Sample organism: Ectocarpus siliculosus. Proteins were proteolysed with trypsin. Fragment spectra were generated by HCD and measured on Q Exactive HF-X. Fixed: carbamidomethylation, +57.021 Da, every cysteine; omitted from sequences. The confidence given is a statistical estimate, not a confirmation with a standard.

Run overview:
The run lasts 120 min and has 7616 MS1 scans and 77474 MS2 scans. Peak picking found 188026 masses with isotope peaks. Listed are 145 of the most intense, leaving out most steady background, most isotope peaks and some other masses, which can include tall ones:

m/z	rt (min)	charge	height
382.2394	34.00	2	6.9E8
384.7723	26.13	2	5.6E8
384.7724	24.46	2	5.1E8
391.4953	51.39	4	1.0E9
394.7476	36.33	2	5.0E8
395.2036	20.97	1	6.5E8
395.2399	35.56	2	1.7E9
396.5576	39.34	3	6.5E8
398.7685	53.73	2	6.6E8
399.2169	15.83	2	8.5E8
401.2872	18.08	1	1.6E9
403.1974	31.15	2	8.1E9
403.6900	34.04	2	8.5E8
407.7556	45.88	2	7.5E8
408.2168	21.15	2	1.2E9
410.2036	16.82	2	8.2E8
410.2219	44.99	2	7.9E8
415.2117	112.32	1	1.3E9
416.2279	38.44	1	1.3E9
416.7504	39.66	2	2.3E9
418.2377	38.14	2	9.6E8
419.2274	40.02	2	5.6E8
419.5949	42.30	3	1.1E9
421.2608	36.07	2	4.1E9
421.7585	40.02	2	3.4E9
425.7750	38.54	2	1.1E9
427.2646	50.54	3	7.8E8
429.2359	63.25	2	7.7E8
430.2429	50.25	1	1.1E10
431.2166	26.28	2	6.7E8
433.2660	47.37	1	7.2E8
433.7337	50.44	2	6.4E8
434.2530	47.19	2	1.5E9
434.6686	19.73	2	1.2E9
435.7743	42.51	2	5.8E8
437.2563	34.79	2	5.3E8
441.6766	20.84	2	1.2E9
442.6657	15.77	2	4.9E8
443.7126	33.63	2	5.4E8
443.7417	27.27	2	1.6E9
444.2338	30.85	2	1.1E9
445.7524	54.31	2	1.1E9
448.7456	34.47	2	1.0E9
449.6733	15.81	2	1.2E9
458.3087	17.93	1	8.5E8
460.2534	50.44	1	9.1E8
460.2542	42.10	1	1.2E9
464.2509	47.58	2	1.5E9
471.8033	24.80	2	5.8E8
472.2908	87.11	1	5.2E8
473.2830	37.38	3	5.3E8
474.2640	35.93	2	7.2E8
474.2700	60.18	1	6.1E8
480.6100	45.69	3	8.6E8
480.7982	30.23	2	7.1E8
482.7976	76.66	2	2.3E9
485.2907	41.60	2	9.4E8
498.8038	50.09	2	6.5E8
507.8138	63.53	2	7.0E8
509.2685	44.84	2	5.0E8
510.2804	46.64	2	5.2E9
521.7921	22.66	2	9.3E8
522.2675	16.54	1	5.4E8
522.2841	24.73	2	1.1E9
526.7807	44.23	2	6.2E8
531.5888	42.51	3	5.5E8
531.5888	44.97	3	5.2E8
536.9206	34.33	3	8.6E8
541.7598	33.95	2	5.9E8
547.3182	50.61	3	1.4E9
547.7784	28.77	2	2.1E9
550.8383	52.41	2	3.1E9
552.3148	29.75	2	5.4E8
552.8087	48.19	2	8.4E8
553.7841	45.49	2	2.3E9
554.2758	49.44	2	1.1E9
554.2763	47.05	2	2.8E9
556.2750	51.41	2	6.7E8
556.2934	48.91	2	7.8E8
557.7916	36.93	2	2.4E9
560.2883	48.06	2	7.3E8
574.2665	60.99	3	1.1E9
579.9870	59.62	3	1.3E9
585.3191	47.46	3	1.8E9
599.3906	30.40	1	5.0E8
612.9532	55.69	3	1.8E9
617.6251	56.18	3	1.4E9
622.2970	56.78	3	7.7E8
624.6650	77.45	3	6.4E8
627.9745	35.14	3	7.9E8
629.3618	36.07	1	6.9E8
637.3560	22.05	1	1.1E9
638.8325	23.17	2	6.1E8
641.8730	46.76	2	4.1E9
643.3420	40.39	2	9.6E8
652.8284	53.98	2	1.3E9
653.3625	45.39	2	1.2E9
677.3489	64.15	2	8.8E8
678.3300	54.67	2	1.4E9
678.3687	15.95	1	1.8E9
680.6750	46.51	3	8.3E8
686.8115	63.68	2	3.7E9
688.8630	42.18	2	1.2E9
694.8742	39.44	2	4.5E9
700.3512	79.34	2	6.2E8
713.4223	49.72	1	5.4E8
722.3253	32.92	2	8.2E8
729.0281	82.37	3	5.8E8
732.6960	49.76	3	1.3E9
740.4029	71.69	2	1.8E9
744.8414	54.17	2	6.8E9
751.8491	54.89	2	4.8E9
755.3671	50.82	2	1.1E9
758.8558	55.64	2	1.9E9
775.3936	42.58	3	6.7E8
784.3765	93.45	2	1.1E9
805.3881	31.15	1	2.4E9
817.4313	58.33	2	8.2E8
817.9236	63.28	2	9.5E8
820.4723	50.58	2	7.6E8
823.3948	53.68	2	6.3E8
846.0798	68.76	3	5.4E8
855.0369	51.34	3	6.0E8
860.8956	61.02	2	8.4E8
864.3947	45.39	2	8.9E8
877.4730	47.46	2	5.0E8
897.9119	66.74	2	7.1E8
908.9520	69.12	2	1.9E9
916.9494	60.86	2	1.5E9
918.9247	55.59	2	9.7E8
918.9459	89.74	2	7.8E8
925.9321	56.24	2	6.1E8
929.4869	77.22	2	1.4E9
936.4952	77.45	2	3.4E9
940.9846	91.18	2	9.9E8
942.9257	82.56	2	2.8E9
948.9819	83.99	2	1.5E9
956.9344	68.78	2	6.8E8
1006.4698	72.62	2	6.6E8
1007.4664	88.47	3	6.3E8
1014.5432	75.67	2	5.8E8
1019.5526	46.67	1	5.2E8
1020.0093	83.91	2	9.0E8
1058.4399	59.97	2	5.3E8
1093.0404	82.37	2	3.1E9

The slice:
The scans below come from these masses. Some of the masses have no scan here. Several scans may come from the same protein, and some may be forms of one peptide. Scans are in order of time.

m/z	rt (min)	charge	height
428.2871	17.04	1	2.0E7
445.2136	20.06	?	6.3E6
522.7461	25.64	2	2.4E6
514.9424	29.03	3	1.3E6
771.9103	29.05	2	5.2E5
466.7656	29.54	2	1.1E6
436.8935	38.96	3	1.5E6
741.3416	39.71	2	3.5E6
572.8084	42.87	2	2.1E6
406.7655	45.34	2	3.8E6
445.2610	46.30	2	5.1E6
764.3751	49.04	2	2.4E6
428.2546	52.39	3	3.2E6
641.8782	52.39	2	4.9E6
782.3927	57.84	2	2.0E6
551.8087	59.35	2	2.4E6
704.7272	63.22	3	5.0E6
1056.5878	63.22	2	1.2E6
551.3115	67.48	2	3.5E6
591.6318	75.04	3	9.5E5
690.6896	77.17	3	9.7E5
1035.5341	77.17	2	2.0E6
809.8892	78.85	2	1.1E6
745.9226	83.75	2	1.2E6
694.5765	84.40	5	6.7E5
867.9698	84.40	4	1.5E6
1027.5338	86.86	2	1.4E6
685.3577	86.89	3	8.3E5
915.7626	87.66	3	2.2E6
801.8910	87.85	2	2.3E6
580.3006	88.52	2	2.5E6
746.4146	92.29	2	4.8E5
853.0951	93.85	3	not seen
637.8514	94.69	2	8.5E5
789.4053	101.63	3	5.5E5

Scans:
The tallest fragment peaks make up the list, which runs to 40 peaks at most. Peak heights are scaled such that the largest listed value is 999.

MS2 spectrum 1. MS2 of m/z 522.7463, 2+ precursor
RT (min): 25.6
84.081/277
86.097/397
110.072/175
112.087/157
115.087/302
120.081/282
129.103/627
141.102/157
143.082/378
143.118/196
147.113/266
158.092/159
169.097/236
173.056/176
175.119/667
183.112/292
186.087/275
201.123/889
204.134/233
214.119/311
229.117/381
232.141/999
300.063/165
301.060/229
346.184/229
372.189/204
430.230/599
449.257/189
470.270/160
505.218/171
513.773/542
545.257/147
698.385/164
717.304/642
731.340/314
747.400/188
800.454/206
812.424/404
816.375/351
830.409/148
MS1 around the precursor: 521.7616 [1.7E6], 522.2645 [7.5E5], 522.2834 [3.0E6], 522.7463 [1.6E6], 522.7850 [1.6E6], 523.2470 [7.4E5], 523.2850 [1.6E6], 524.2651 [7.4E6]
Leading candidate: EVVGDDPEGK
How sure: confident, 99%
Fragment annotation: 84.08 = immonium K-NH3, 129.10 = y1-H2O, 147.11 = y1, 201.12 = a2, 204.13 = y2, 229.12 = b2, 430.23 = y4, 545.26 = y5, 717.30 = y7, 816.38 = y8

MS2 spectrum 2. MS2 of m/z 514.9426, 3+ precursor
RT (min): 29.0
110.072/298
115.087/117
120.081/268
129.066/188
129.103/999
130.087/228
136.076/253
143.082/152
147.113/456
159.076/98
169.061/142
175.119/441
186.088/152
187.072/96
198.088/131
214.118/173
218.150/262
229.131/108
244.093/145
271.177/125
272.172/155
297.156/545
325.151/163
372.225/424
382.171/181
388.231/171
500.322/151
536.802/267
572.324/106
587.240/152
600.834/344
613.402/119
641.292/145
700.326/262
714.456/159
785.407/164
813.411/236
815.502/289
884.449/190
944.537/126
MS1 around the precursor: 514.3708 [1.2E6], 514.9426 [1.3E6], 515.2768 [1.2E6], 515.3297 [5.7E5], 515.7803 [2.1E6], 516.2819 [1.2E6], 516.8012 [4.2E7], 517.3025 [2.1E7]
Leading candidate: EGGVGAGAETTIKPGAK
How sure: confident, 99%
Fragment annotation: 129.07 = int(GA), 129.10 = y1-H2O, 130.09 = y1-NH3, 147.11 = y1, 159.08 = a2, 169.06 = b2-H2O, 186.09 = int(GAG), 187.07 = b2, 214.12 = int(GGV), 218.15 = y2, 244.09 = b3, 325.15 = b4-H2O, 372.23 = y4, 382.17 = b5-H2O, 500.32 = y5, 536.80 = y11(2+), 572.32 = y12(2+), 600.83 = y13(2+), 613.40 = y6, 714.46 = y7, 815.50 = y8, 944.54 = y9

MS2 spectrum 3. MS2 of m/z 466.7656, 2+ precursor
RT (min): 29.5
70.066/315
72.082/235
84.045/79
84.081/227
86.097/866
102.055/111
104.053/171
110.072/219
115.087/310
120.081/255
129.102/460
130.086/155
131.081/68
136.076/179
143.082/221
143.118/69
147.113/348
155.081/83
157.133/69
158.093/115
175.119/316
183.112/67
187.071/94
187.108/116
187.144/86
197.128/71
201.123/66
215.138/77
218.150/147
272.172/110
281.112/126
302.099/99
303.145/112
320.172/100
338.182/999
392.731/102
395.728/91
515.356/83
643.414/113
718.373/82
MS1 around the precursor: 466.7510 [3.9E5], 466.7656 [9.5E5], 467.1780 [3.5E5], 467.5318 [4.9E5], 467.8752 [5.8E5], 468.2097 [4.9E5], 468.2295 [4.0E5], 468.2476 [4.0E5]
Leading candidate: AAM(ox)QALLAK
How sure: confident, 99%
Fragment annotation: 84.05 = immonium Q-NH3, 84.08 = immonium K-NH3, 86.10 = immonium L/I, 104.05 = immonium M, 115.09 = a2, 129.10 = y1-H2O, 130.09 = y1-NH3, 143.08 = b2, 147.11 = y1, 201.12 = y2-NH3, 218.15 = y2, 395.73 = y7(2+), 515.36 = y5, 643.41 = y6

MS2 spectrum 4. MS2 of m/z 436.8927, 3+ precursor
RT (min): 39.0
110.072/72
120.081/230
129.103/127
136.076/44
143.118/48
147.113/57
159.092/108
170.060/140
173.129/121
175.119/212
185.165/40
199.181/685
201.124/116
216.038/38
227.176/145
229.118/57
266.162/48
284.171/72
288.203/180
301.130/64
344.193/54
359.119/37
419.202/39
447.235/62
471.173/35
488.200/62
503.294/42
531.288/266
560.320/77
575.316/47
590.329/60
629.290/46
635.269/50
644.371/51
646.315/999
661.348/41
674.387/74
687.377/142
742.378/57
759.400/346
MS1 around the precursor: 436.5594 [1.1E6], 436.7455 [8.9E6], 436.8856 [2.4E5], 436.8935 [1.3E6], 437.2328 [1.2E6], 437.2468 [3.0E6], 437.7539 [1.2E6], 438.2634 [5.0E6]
Leading candidate: KEDDFLLYHK selected as M+1
How sure: probable, 90%
Fragment annotation: 110.07 = immonium H, 120.08 = immonium F, 129.10 = y1-H2O, 136.08 = immonium Y, 147.11 = y1, 266.16 = y2-H2O, 284.17 = y2, 447.24 = y3, 471.17 = b4-NH3, 488.20 = b4, 560.32 = y4, 635.27 = b5

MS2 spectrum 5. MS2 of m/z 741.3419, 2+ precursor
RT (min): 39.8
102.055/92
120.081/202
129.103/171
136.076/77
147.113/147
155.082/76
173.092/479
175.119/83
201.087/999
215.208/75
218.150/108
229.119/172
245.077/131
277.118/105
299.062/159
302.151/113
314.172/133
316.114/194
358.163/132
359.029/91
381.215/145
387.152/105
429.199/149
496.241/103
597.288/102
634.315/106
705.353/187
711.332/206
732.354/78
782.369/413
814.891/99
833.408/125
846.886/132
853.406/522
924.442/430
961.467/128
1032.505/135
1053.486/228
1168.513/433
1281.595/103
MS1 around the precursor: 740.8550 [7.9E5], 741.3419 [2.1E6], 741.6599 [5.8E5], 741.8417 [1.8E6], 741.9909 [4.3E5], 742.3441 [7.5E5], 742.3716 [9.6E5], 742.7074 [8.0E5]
Leading candidate: AEIDEAAANTDYAK
How sure: confident, 99%
Fragment annotation: 102.06 = immonium E, 129.10 = y1-H2O, 136.08 = immonium Y, 147.11 = y1, 173.09 = a2, 201.09 = b2, 218.15 = y2, 229.12 = int(ID), 245.08 = int(DE), 314.17 = b3, 316.11 = int(DEA), 358.16 = int(EID), 381.22 = y3, 387.15 = int(DEAA), 429.20 = b4, 496.24 = y4, 597.29 = y5, 711.33 = y6, 782.37 = y7, 853.41 = y8, 924.44 = y9, 1053.49 = y10, 1168.51 = y11, 1281.60 = y12

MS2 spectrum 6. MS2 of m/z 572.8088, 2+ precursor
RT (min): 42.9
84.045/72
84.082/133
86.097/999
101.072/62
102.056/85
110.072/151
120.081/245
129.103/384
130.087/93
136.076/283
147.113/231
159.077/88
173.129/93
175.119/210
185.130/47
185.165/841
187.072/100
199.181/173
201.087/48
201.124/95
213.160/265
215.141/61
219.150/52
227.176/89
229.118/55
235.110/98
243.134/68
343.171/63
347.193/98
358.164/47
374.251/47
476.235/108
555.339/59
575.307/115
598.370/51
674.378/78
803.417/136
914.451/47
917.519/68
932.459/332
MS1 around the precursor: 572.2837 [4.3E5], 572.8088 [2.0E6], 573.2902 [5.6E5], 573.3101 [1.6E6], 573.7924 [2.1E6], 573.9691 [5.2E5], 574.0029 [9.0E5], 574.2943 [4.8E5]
Leading candidate: VIEEVVEAEK
How sure: confident, 99%
Fragment annotation: 84.05 = immonium E-H2O, 84.08 = immonium K-NH3, 86.10 = immonium L/I, 102.06 = immonium E, 129.10 = y1-H2O, 130.09 = y1-NH3, 147.11 = y1, 185.17 = a2, 201.09 = int(EA), 201.12 = int(EV-CO), 213.16 = b2, 215.14 = int(IE-CO), 229.12 = int(EV), 243.13 = int(IE), 347.19 = y3, 358.16 = int(EEV), 476.24 = y4, 575.31 = y5, 674.38 = y6, 803.42 = y7, 914.45 = y8-H2O, 932.46 = y8

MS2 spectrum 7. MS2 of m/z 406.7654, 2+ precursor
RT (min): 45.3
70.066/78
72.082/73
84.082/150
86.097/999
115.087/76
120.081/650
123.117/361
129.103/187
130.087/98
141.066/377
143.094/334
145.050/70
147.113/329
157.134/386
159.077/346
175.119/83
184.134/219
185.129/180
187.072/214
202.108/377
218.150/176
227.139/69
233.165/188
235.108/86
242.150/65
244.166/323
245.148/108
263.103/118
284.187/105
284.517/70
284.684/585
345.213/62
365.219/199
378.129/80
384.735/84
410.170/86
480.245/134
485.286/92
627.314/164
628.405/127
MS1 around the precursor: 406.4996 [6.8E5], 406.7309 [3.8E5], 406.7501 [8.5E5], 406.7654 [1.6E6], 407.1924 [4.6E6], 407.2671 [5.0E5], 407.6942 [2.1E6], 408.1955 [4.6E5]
Leading candidate: LAGILTPK
How sure: confident, 99%
Fragment annotation: 70.07 = immonium P, 84.08 = immonium K-NH3, 86.10 = immonium L/I, 129.10 = y1-H2O, 130.09 = y1-NH3, 147.11 = y1, 157.13 = a2, 185.13 = b2, 227.14 = y2-NH3, 242.15 = b3, 244.17 = y2, 345.21 = y3, 628.41 = y6

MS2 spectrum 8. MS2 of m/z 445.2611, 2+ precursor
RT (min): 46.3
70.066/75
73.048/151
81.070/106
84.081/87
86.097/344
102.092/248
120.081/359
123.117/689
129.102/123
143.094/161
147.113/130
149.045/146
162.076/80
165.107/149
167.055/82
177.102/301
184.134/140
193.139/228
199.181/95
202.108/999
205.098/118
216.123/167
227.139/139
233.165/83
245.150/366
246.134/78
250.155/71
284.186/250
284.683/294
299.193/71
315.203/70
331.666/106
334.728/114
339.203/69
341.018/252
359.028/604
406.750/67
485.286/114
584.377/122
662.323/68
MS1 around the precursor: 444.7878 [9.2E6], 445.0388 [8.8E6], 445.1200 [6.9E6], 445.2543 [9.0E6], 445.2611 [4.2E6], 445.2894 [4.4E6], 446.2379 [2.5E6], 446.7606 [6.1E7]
Leading candidate: GFTPQLVK
How sure: probable, 90%
Fragment annotation: 70.07 = immonium P, 84.08 = immonium K-NH3, 86.10 = immonium L/I, 120.08 = immonium F, 129.10 = y1-H2O, 147.11 = y1, 177.10 = a2, 205.10 = b2, 584.38 = y5

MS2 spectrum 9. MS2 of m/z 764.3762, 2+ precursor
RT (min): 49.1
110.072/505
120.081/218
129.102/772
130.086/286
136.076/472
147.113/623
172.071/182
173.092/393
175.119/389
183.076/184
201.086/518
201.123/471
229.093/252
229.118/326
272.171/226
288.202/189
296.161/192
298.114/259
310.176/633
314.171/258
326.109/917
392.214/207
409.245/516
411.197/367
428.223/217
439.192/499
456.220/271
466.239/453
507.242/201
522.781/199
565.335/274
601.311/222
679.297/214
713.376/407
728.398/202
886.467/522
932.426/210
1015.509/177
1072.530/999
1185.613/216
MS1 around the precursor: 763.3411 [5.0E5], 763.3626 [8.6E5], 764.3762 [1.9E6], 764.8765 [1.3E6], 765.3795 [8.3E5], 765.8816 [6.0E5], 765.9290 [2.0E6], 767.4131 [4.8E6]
Leading candidate: GGGGNLGEGTYGVVYK
How sure: confident, 99%
Fragment annotation: 129.10 = y1-H2O, 130.09 = y1-NH3, 136.08 = immonium Y, 147.11 = y1, 172.07 = b3, 229.09 = b4, 310.18 = y2, 326.11 = b5-NH3, 392.21 = y3-NH3, 409.25 = y3, 428.22 = a6, 439.19 = b6-NH3, 456.22 = b6, 565.34 = y5, 728.40 = y6, 886.47 = y8, 1015.51 = y9, 1072.53 = y10, 1185.61 = y11

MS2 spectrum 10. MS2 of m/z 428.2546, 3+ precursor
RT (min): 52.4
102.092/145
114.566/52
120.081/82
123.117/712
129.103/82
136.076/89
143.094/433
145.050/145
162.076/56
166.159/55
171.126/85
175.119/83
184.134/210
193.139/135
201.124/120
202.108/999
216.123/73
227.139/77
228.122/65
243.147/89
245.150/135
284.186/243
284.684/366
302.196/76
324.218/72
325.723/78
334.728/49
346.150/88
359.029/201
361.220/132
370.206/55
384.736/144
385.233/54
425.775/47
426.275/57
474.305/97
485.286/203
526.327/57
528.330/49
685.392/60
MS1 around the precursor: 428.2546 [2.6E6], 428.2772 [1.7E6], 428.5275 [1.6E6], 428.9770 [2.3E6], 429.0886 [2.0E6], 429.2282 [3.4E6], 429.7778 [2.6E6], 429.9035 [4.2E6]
Leading candidate: DLKPQNLLVSR
How sure: probable, 90%
Fragment annotation: 175.12 = y1, 201.12 = a2, 361.22 = y3, 474.31 = y4

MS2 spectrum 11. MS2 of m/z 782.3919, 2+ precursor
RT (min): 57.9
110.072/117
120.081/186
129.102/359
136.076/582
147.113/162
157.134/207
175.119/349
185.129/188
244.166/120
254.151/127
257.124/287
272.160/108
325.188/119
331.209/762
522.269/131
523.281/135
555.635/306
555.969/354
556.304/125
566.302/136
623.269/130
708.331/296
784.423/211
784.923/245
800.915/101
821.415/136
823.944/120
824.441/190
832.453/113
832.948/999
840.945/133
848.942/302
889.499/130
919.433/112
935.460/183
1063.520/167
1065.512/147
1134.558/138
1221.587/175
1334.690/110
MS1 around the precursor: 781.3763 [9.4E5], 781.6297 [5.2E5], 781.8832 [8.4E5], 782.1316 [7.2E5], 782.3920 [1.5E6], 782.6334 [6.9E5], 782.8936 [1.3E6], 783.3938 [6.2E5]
Leading candidate: AGQLQTELVSMEEK selected as M+1
How sure: likely, 70%
Fragment annotation: 129.10 = y1-H2O, 147.11 = y1, 257.12 = b3, 623.27 = y5, 1065.51 = y9

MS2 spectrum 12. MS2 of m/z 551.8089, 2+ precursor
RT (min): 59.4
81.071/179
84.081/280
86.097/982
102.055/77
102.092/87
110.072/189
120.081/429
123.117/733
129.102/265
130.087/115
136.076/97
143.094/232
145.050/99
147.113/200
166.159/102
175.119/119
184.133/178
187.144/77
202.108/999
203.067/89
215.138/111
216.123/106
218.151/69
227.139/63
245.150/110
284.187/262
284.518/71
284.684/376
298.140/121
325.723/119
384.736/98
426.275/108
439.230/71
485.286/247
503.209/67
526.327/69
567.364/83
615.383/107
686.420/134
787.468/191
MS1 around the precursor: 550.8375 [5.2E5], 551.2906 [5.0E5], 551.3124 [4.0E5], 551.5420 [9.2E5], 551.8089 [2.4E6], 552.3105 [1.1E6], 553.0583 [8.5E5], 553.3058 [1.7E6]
Leading candidate: DSITAAAAAIAK
How sure: confident, 99%
Fragment annotation: 84.08 = immonium K-NH3, 86.10 = immonium L/I, 129.10 = y1-H2O, 130.09 = y1-NH3, 147.11 = y1, 203.07 = b2, 218.15 = y2, 298.14 = b3-H2O, 485.29 = y11-H2O(2+), 615.38 = y7, 686.42 = y8, 787.47 = y9

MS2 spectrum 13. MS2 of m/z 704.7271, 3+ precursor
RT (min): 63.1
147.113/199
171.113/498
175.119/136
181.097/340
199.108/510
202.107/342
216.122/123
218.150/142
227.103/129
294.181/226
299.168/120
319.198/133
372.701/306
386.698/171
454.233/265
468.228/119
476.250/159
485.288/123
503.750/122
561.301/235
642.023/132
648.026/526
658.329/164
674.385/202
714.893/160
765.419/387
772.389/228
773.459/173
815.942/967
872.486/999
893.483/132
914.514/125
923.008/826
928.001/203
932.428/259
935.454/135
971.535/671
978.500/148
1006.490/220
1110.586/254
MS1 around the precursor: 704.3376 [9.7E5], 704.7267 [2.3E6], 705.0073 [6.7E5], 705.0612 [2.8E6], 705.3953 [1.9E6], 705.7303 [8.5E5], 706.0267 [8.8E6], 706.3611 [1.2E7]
Leading candidate: GIPTLTTIDRDGVVINQTAK
How sure: confident, 99%
Fragment annotation: 147.11 = y1, 171.11 = b2, 181.10 = int(PT-H2O), 199.11 = int(PT), 218.15 = y2, 319.20 = y3, 561.30 = y5, 648.03 = y18(3+), 674.39 = y6, 714.89 = y13(2+), 765.42 = y14(2+), 773.46 = y7, 815.94 = y15(2+), 872.49 = y16(2+), 923.01 = y17(2+), 971.54 = y18(2+)

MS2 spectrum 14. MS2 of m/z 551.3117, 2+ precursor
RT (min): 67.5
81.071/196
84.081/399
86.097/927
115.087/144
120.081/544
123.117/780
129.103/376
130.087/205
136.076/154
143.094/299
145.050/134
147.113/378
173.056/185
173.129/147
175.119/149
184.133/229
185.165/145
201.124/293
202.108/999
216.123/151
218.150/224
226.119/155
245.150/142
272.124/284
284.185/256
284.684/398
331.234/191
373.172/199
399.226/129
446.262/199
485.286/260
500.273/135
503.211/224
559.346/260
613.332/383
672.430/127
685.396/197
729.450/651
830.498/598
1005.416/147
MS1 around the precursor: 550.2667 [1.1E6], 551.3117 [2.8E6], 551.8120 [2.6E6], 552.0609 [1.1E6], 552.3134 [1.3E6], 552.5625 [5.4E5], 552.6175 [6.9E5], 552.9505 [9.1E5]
Leading candidate: GDVTGILDIAK
How sure: confident, 99%
Fragment annotation: 84.08 = immonium K-NH3, 86.10 = immonium L/I, 129.10 = y1-H2O, 130.09 = y1-NH3, 147.11 = y1, 173.06 = b2, 201.12 = y2-NH3, 218.15 = y2, 272.12 = b3, 331.23 = y3, 373.17 = b4, 399.23 = int(GILD), 446.26 = y4, 559.35 = y5, 672.43 = y6, 729.45 = y7, 830.50 = y8

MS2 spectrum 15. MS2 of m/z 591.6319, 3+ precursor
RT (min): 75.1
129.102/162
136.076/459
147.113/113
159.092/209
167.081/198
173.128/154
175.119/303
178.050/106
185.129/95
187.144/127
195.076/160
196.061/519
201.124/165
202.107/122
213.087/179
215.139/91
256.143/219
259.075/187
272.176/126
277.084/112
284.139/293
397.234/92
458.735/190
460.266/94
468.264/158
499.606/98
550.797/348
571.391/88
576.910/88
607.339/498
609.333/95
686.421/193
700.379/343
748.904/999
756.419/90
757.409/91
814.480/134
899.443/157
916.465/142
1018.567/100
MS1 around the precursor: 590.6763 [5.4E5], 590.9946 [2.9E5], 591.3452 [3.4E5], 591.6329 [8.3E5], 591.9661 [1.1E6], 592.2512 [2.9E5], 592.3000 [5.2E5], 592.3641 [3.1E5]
Leading candidate: EM(ox)PWLALPFPDRER
How sure: confident, 99%
Fragment annotation: 159.09 = immonium W, 175.12 = y1, 185.13 = int(LA), 213.09 = b2-CH4SO, 256.14 = int(PW-CO), 259.08 = b2-H2O, 277.08 = b2, 284.14 = int(PW), 458.74 = y7(2+), 460.27 = y3, 468.26 = int(PWLA), 499.61 = y12(3+), 550.80 = y9(2+), 607.34 = y10(2+), 700.38 = y11(2+), 748.90 = y12(2+), 899.44 = y7-NH3, 916.47 = y7

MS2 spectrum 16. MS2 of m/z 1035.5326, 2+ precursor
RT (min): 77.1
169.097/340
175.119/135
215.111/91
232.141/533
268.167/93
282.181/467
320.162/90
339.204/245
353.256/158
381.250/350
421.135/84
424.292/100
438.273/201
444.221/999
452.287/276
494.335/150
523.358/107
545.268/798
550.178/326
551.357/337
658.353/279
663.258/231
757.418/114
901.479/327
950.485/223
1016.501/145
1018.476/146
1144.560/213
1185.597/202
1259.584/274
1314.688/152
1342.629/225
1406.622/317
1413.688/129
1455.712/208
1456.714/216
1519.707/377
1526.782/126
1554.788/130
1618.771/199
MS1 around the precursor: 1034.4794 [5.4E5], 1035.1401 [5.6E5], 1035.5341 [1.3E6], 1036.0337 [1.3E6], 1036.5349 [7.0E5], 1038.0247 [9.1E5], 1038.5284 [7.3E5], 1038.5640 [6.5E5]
Leading candidate: GIPALVIM(ox)DQDGSVITPDGR
How sure: confident, 99%
Fragment annotation: 169.10 = int(PA), 175.12 = y1, 215.11 = y2-NH3, 232.14 = y2, 268.17 = b3, 282.18 = int(IPA), 339.20 = b4, 381.25 = int(PALV), 424.29 = a5, 444.22 = y4, 452.29 = b5, 494.34 = int(PALVI), 523.36 = a6, 545.27 = y5, 551.36 = b6, 658.35 = y6, 757.42 = y7, 901.48 = y9, 950.49 = y18(2+), 1016.50 = y10, 1144.56 = y11, 1259.58 = y12, 1342.63 = y13-CH4SO, 1406.62 = y13, 1455.71 = y14-CH4SO, 1456.71 = y14-CH4SO isotope, 1519.71 = y14, 1618.77 = y15

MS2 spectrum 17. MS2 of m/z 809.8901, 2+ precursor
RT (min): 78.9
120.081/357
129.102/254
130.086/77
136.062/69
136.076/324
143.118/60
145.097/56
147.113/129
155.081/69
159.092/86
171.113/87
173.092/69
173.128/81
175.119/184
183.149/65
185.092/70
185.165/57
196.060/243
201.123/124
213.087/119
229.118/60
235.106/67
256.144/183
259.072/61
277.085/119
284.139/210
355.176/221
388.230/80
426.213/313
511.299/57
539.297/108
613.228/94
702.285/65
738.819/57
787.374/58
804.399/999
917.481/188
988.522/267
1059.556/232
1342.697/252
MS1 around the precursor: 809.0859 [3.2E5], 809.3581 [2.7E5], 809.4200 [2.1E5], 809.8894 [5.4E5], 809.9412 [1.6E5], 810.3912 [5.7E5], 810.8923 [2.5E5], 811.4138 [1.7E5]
Leading candidate: EM(ox)PWAAIPFGDVNR
How sure: confident, 99%
Fragment annotation: 120.08 = immonium F, 159.09 = immonium W, 175.12 = y1, 213.09 = b2-CH4SO, 256.14 = int(PW-CO), 259.07 = b2-H2O, 277.09 = b2, 284.14 = int(PW), 355.18 = int(PWA), 388.23 = y3, 426.21 = int(PWAA), 539.30 = int(PWAAI), 702.29 = b6, 787.37 = y7-NH3, 804.40 = y7, 917.48 = y8, 988.52 = y9, 1059.56 = y10, 1342.70 = y12

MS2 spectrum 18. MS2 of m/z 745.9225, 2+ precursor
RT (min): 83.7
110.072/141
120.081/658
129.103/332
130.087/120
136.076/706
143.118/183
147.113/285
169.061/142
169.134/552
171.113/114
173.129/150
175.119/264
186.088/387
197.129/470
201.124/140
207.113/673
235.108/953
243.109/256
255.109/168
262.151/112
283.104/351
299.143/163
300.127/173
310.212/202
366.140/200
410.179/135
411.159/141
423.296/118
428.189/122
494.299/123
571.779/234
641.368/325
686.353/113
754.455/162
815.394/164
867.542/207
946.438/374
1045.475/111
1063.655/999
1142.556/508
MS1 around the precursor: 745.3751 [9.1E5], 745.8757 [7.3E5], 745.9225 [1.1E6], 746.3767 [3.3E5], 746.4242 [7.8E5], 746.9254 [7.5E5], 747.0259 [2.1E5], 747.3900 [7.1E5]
Leading candidate: ANGGQPVLIFFTVK
How sure: confident, 99%
Fragment annotation: 120.08 = immonium F, 129.10 = y1-H2O, 130.09 = y1-NH3, 147.11 = y1, 169.06 = b2-NH3, 186.09 = b2, 243.11 = b3, 283.10 = b4-NH3, 300.13 = b4, 310.21 = int(PVL), 410.18 = b5-H2O, 411.16 = b5-NH3, 423.30 = int(PVLI), 428.19 = b5, 494.30 = y4, 641.37 = y5, 754.46 = y6, 867.54 = y7, 1063.66 = y9
Further peaks fit a co-eluting peptide: AYLPVMESFGFTK (2+, m/z 745.37): 235.11 = b2, 686.35 = y6, 815.39 = y7, 946.44 = y8, 1142.56 = y10

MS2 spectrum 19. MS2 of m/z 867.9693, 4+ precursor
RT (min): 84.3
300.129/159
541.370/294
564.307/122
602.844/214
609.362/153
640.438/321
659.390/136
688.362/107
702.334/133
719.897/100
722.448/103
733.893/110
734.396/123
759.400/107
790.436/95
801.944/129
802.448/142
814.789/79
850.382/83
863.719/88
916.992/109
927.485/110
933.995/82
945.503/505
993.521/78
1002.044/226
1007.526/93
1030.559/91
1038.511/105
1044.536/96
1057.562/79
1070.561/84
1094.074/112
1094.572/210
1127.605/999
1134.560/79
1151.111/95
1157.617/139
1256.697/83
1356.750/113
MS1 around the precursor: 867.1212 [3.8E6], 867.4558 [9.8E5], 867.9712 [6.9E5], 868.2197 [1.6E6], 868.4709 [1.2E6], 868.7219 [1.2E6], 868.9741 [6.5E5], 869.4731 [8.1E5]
Leading candidate: DFPWRPKPLSELIGTEFVTKPGTLAGEEVVR
How sure: probable, 90%
Fragment annotation: 564.31 = y11(2+), 688.36 = y6, 702.33 = b5, 719.90 = y14-NH3(2+), 733.89 = b12(2+), 734.40 = b12(2+) isotope, 759.40 = y7, 790.44 = b13(2+), 801.94 = y15(2+), 802.45 = y29(4+), 863.72 = precursor-NH3(4+), 916.99 = y17(2+), 927.49 = b7, 934.00 = b16(2+), 945.50 = y18(2+), 1002.04 = y19(2+), 1007.53 = b17(2+), 1030.56 = y10, 1127.61 = y11, 1157.62 = y22-H2O(2+), 1356.75 = y13

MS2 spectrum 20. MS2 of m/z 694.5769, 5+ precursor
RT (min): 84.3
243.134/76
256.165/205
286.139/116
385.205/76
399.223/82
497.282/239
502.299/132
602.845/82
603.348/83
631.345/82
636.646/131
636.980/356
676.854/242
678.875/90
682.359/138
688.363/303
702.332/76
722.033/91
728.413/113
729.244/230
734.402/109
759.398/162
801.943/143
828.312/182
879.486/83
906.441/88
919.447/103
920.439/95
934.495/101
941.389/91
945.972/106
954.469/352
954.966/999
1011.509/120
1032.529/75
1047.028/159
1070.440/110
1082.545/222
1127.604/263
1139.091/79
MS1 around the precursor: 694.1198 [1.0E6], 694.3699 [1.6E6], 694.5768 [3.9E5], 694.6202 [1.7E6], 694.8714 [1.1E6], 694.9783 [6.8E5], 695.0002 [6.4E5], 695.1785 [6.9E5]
Same neutral mass as scan 19, at another charge and at about the same time. The peaks in common include scan 19's b5, y6, y7, y11 and y15(2+).
Leading candidate: DFPWRPKPLSELIGTEFVTKPGTLAGEEVVR
How sure: probable, 90%
Fragment annotation: 502.30 = y4, 631.35 = y5, 678.88 = y13(2+), 688.36 = y6, 702.33 = b5, 728.41 = y14(2+), 759.40 = y7, 801.94 = y15(2+), 1127.60 = y11

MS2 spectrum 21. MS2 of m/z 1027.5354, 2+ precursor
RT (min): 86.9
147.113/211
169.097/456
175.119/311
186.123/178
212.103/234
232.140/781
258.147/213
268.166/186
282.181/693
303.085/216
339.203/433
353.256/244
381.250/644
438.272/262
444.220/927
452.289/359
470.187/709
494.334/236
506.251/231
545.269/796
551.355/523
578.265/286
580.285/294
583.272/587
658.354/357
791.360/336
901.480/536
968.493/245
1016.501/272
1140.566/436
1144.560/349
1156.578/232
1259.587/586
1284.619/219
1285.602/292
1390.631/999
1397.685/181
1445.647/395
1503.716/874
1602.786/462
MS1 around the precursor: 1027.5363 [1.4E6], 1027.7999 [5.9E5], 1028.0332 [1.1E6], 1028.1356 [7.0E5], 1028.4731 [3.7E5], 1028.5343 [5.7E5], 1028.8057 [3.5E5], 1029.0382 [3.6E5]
Relative to scan 16, this peptide measures about 15.99 Da lighter. Recurring here: that scan's y2, y4, y5, y6, y9, y10, y11 and y12. Moved by the same mass: that scan's y13 to 1390.63, y14 to 1503.72, y15 to 1602.79.
Leading candidate: GIPALVIMDQDGSVITPDGR
How sure: confident, 99%
Fragment annotation: 169.10 = int(PA), 175.12 = y1, 232.14 = y2, 268.17 = b3, 282.18 = int(IPA), 339.20 = b4, 381.25 = int(PALV), 444.22 = y4, 452.29 = b5, 494.33 = int(PALVI), 545.27 = y5, 551.36 = b6, 658.35 = y6, 901.48 = y9, 1016.50 = y10, 1144.56 = y11, 1259.59 = y12, 1390.63 = y13, 1503.72 = y14, 1602.79 = y15

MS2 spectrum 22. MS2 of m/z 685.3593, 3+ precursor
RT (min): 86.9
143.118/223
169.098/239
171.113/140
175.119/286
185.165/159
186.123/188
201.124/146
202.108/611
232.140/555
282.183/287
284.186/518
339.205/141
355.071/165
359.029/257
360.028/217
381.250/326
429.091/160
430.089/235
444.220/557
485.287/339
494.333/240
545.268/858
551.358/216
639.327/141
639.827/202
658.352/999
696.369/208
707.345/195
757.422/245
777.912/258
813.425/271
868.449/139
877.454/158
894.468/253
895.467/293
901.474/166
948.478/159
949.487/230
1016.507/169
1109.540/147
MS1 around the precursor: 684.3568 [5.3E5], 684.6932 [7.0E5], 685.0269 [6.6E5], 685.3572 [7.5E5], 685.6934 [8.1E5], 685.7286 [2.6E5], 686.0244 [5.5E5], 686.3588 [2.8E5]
Same neutral mass as scan 21, at another charge and at about the same time. Recurring here: that scan's b6, y1, y2, y4, y5, y6, y9 and y10.
Leading candidate: GIPALVIMDQDGSVITPDGR
How sure: confident, 99%
Fragment annotation: 143.12 = a2, 169.10 = int(PA), 171.11 = b2, 175.12 = y1, 232.14 = y2, 282.18 = int(IPA), 339.21 = b4, 381.25 = int(PALV), 444.22 = y4, 494.33 = int(PALVI), 545.27 = y5, 551.36 = b6, 658.35 = y6, 757.42 = y7, 901.47 = y9, 1016.51 = y10

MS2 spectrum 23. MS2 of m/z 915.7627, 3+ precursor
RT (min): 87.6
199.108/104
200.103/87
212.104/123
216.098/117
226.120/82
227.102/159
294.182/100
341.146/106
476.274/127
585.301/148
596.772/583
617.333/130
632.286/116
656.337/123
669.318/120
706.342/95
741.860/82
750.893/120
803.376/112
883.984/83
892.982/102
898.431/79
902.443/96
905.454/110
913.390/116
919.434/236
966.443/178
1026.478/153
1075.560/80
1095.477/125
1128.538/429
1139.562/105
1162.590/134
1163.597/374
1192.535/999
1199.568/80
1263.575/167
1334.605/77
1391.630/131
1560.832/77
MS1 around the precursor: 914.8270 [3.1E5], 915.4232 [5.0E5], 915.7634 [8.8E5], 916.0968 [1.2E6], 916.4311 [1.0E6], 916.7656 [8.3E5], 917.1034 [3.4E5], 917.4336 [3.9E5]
Leading candidate: none found

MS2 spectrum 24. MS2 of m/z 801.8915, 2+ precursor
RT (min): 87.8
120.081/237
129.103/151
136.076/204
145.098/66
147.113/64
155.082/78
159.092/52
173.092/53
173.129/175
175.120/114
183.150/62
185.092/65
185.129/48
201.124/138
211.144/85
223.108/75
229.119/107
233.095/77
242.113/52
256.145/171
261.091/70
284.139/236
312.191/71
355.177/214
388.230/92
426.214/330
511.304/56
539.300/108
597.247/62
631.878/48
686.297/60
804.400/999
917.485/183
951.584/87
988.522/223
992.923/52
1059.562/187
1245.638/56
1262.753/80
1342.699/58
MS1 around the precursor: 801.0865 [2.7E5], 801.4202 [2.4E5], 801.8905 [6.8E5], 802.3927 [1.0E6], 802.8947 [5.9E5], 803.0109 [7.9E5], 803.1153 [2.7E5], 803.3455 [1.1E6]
Relative to scan 17, this peptide measures about 16.00 Da lighter. Shared peaks include scan 17's y1, y3, y7, y8, y9, y10 and y12. Shifted by that mass: that scan's b2 to 261.09, b6 to 686.30.
Leading candidate: EMPWAAIPFGDVNR
How sure: confident, 99%
Fragment annotation: 120.08 = immonium F, 159.09 = immonium W, 175.12 = y1, 183.15 = int(IP-CO), 185.13 = int(AI), 211.14 = int(IP), 233.10 = a2, 256.15 = int(PW-CO), 261.09 = b2, 284.14 = int(PW), 355.18 = int(PWA), 388.23 = y3, 426.21 = int(PWAA), 539.30 = int(PWAAI), 597.25 = b5-H2O, 686.30 = b6, 804.40 = y7, 917.49 = y8, 988.52 = y9, 1059.56 = y10, 1245.64 = y11, 1342.70 = y12

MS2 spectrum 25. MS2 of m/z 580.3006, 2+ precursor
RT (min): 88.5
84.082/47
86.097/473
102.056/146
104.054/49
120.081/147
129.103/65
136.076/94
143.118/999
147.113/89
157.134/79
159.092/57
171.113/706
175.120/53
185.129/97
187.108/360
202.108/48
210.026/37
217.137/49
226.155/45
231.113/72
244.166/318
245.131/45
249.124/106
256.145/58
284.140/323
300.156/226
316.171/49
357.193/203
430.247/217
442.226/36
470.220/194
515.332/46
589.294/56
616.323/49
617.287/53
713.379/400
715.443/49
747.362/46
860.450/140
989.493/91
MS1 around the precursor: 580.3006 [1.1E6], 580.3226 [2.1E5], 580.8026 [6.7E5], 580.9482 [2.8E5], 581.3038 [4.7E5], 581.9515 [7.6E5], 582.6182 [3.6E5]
Leading candidate: GLEFPWWPK
How sure: confident, 99%
Fragment annotation: 84.08 = immonium K-NH3, 86.10 = immonium L/I, 102.06 = immonium E, 120.08 = immonium F, 129.10 = y1-H2O, 143.12 = a2, 147.11 = y1, 159.09 = immonium W, 171.11 = b2, 226.16 = y2-H2O, 244.17 = y2, 245.13 = int(FP), 256.15 = int(PW-CO), 284.14 = int(PW), 300.16 = b3, 357.19 = y5(2+), 430.25 = y3, 470.22 = int(PWW), 616.32 = y4, 617.29 = int(FPWW), 713.38 = y5, 860.45 = y6, 989.49 = y7

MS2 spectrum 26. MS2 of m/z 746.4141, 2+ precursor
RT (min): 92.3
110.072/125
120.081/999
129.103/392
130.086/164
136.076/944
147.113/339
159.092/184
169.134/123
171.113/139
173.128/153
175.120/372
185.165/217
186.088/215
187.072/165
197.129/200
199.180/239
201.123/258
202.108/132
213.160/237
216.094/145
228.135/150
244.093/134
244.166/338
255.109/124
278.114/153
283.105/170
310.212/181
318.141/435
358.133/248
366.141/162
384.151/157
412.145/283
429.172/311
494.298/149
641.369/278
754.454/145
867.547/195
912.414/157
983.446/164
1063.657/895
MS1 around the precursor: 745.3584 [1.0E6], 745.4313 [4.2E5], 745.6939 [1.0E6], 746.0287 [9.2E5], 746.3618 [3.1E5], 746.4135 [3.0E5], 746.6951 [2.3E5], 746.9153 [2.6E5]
Compared with scan 18, this peptide measures about 0.98 Da heavier. Shared peaks include scan 18's y1, y4, y5, y6 and y9. Shifted by that mass: that scan's b2 to 187.07, b3 to 244.09, b5 to 429.17.
Leading candidate: AN(deam)GGQPVLIFFTVK
How sure: confident, 98%
Fragment annotation: 120.08 = immonium F, 129.10 = y1-H2O, 130.09 = y1-NH3, 147.11 = y1, 169.13 = int(PV-CO), 173.13 = int(TV-CO), 185.17 = int(VL-CO), 186.09 = int(GQ), 187.07 = b2, 197.13 = int(PV), 201.12 = int(TV), 213.16 = int(VL), 244.09 = b3, 283.11 = b4-H2O, 310.21 = int(PVL), 412.15 = b5-NH3, 429.17 = b5, 494.30 = y4, 641.37 = y5, 754.45 = y6, 1063.66 = y9

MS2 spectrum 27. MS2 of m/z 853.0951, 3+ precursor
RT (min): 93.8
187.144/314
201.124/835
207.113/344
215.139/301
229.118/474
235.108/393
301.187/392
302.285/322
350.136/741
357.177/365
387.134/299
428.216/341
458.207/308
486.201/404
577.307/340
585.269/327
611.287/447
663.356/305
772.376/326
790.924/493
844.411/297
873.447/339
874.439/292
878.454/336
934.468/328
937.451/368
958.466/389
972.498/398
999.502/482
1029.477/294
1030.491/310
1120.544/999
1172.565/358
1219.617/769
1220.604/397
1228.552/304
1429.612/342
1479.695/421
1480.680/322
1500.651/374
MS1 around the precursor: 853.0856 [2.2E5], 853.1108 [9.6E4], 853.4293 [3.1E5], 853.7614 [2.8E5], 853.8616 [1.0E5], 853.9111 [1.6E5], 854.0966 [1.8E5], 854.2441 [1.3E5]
Leading candidate: DLQAALAM(ox)LLANSSDEAEANHSLR selected as M+1
How sure: likely, 80%
Fragment annotation: 201.12 = a2, 229.12 = b2, 357.18 = b3, 428.22 = b4, 937.45 = y17(2+), 1228.55 = y11, 1429.61 = y13, 1500.65 = y14

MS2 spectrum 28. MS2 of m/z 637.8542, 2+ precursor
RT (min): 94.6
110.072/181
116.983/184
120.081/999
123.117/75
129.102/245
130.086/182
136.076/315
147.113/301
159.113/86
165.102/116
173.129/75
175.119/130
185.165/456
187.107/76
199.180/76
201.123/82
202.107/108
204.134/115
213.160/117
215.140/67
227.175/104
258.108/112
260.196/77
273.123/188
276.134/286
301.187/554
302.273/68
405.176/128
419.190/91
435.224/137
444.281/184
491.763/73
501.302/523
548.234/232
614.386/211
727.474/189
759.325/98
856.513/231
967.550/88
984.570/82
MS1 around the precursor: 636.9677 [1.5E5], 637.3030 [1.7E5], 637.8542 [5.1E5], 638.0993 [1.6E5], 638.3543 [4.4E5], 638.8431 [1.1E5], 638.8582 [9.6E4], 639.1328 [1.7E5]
Leading candidate: (ac)-TFQELLGPSLK
How sure: confident, 99%
Fragment annotation: 120.08 = immonium F, 129.10 = y1-H2O, 130.09 = y1-NH3, 147.11 = y1, 173.13 = int(SL-CO), 199.18 = int(LL-CO), 201.12 = int(SL), 227.18 = int(LL), 258.11 = int(QE), 260.20 = y2, 273.12 = b2-H2O, 276.13 = int(FQ), 405.18 = int(FQE), 419.19 = b3, 444.28 = y4, 501.30 = y5, 548.23 = b4, 614.39 = y6, 727.47 = y7, 856.51 = y8, 967.55 = y9-NH3, 984.57 = y9

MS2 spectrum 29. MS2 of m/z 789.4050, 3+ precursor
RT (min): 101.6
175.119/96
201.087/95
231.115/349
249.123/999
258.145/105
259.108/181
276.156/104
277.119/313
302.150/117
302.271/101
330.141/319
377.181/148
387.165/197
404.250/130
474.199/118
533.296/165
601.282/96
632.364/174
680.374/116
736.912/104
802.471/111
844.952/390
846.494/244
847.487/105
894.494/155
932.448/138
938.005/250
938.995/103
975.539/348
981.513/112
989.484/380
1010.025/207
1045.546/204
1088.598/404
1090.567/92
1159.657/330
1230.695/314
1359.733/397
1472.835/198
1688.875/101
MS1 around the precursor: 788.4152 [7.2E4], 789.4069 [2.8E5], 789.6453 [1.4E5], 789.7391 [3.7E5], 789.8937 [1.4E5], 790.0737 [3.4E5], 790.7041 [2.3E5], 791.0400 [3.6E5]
Leading candidate: EFAGSSVSEIEAAIETLVEKEK
How sure: confident, 99%
Fragment annotation: 201.09 = int(EA), 249.12 = a2, 258.15 = y2-H2O, 259.11 = b2-H2O, 276.16 = y2, 277.12 = b2, 330.14 = b3-H2O, 387.17 = b4-H2O, 404.25 = y3, 474.20 = b5-H2O, 533.30 = y4, 632.36 = y5, 680.37 = y12(2+), 736.91 = y13(2+), 844.95 = y15(2+), 846.49 = y7, 894.49 = y16(2+), 938.01 = y17(2+), 975.54 = y8, 981.51 = y18(2+), 1010.03 = y19(2+), 1045.55 = y20(2+), 1159.66 = y10, 1230.70 = y11, 1359.73 = y12, 1472.84 = y13, 1688.88 = y15

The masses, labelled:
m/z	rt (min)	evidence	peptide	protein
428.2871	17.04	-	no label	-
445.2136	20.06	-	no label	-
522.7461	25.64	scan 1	EVVGDDPEGK	Thioredoxin domain-containing protein (D8LC01)
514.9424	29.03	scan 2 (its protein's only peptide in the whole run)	EGGVGAGAETTIKPGAK	DUF1092 family protein (D7G764) (rests on one peptide)
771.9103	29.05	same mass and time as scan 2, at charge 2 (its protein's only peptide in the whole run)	EGGVGAGAETTIKPGAK	DUF1092 family protein (D7G764) (rests on one peptide)
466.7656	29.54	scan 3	AAM(ox)QALLAK	Myosin 29 (D7G6N9)
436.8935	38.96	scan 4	KEDDFLLYHK selected as M+1	Thioredoxin domain-containing protein (D8LC01)
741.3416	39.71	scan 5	AEIDEAAANTDYAK	Myosin 29 (D7G6N9)
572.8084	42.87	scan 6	VIEEVVEAEK	Myosin 29 (D7G6N9)
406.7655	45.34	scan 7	LAGILTPK	Myosin 29 (D7G6N9)
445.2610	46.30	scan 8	GFTPQLVK	Thioredoxin domain-containing protein (D8LC01)
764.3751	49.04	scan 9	GGGGNLGEGTYGVVYK	CDKB:1
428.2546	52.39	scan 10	DLKPQNLLVSR	CDKB:1
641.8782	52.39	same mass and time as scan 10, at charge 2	DLKPQNLLVSR	CDKB:1
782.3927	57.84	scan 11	AGQLQTELVSMEEK selected as M+1 (uncertain)	Myosin 29 (D7G6N9), if the peptide is right
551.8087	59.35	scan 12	DSITAAAAAIAK	Myosin 29 (D7G6N9)
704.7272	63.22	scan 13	GIPTLTTIDRDGVVINQTAK	Thioredoxin domain-containing protein (D8LC01)
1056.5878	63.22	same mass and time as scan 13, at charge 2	GIPTLTTIDRDGVVINQTAK	Thioredoxin domain-containing protein (D8LC01)
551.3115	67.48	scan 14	GDVTGILDIAK	Myosin 29 (D7G6N9)
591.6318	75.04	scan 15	EM(ox)PWLALPFPDRER	Thioredoxin domain-containing protein (D8LC01)
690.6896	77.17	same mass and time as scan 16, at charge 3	GIPALVIM(ox)DQDGSVITPDGR	Thioredoxin domain-containing protein (D8LC01)
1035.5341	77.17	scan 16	GIPALVIM(ox)DQDGSVITPDGR	Thioredoxin domain-containing protein (D8LC01)
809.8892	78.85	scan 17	EM(ox)PWAAIPFGDVNR	Thioredoxin domain-containing protein (D8LC01)
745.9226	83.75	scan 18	ANGGQPVLIFFTVK	Thioredoxin domain-containing protein (D8LC01)
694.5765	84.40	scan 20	DFPWRPKPLSELIGTEFVTKPGTLAGEEVVR	Thioredoxin domain-containing protein (D8LC01)
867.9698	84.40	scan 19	DFPWRPKPLSELIGTEFVTKPGTLAGEEVVR	Thioredoxin domain-containing protein (D8LC01)
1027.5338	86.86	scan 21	GIPALVIMDQDGSVITPDGR	Thioredoxin domain-containing protein (D8LC01)
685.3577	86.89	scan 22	GIPALVIMDQDGSVITPDGR	Thioredoxin domain-containing protein (D8LC01)
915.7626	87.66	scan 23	no label	-
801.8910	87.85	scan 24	EMPWAAIPFGDVNR	Thioredoxin domain-containing protein (D8LC01)
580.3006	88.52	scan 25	GLEFPWWPK	Thioredoxin domain-containing protein (D8LC01)
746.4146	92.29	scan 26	AN(deam)GGQPVLIFFTVK	Thioredoxin domain-containing protein (D8LC01)
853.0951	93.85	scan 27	DLQAALAM(ox)LLANSSDEAEANHSLR selected as M+1 (uncertain)	Myosin 29 (D7G6N9), if the peptide is right
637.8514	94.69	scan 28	(ac)-TFQELLGPSLK	Thioredoxin domain-containing protein (D8LC01)
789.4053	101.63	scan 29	EFAGSSVSEIEAAIETLVEKEK	Myosin 29 (D7G6N9)

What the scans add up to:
- Scans 1, 4, 8, 13, 15, 16, 17, 18, 19, 20, 21, 22, 24, 25, 26 and 28: 11 peptides of Thioredoxin domain-containing protein (Esi_0010_0091, D8LC01). These scans cover residues 2-12, 44-51, 73-96, 108-168, 227-240, 252-271, 280-288 and 342-355 of its 428 residues.
- Scans 3, 5, 6, 7, 12, 14 and 29: 7 peptides of Myosin 29 (Esi_0079_0061, D7G6N9). These scans cover residues 1002-1023, 1137-1150, 1167-1176, 1599-1609, 1653-1661, 2081-2092 and 2105-2112 of its 3170 residues. Scans 11 and 27 may belong here too.
- Scans 9 and 10: 2 peptides of Cyclin-dependent kinase 2 homolog (CDKB:1, D8LMV3). These scans cover residues 10-25 and 131-141 of its 301 residues.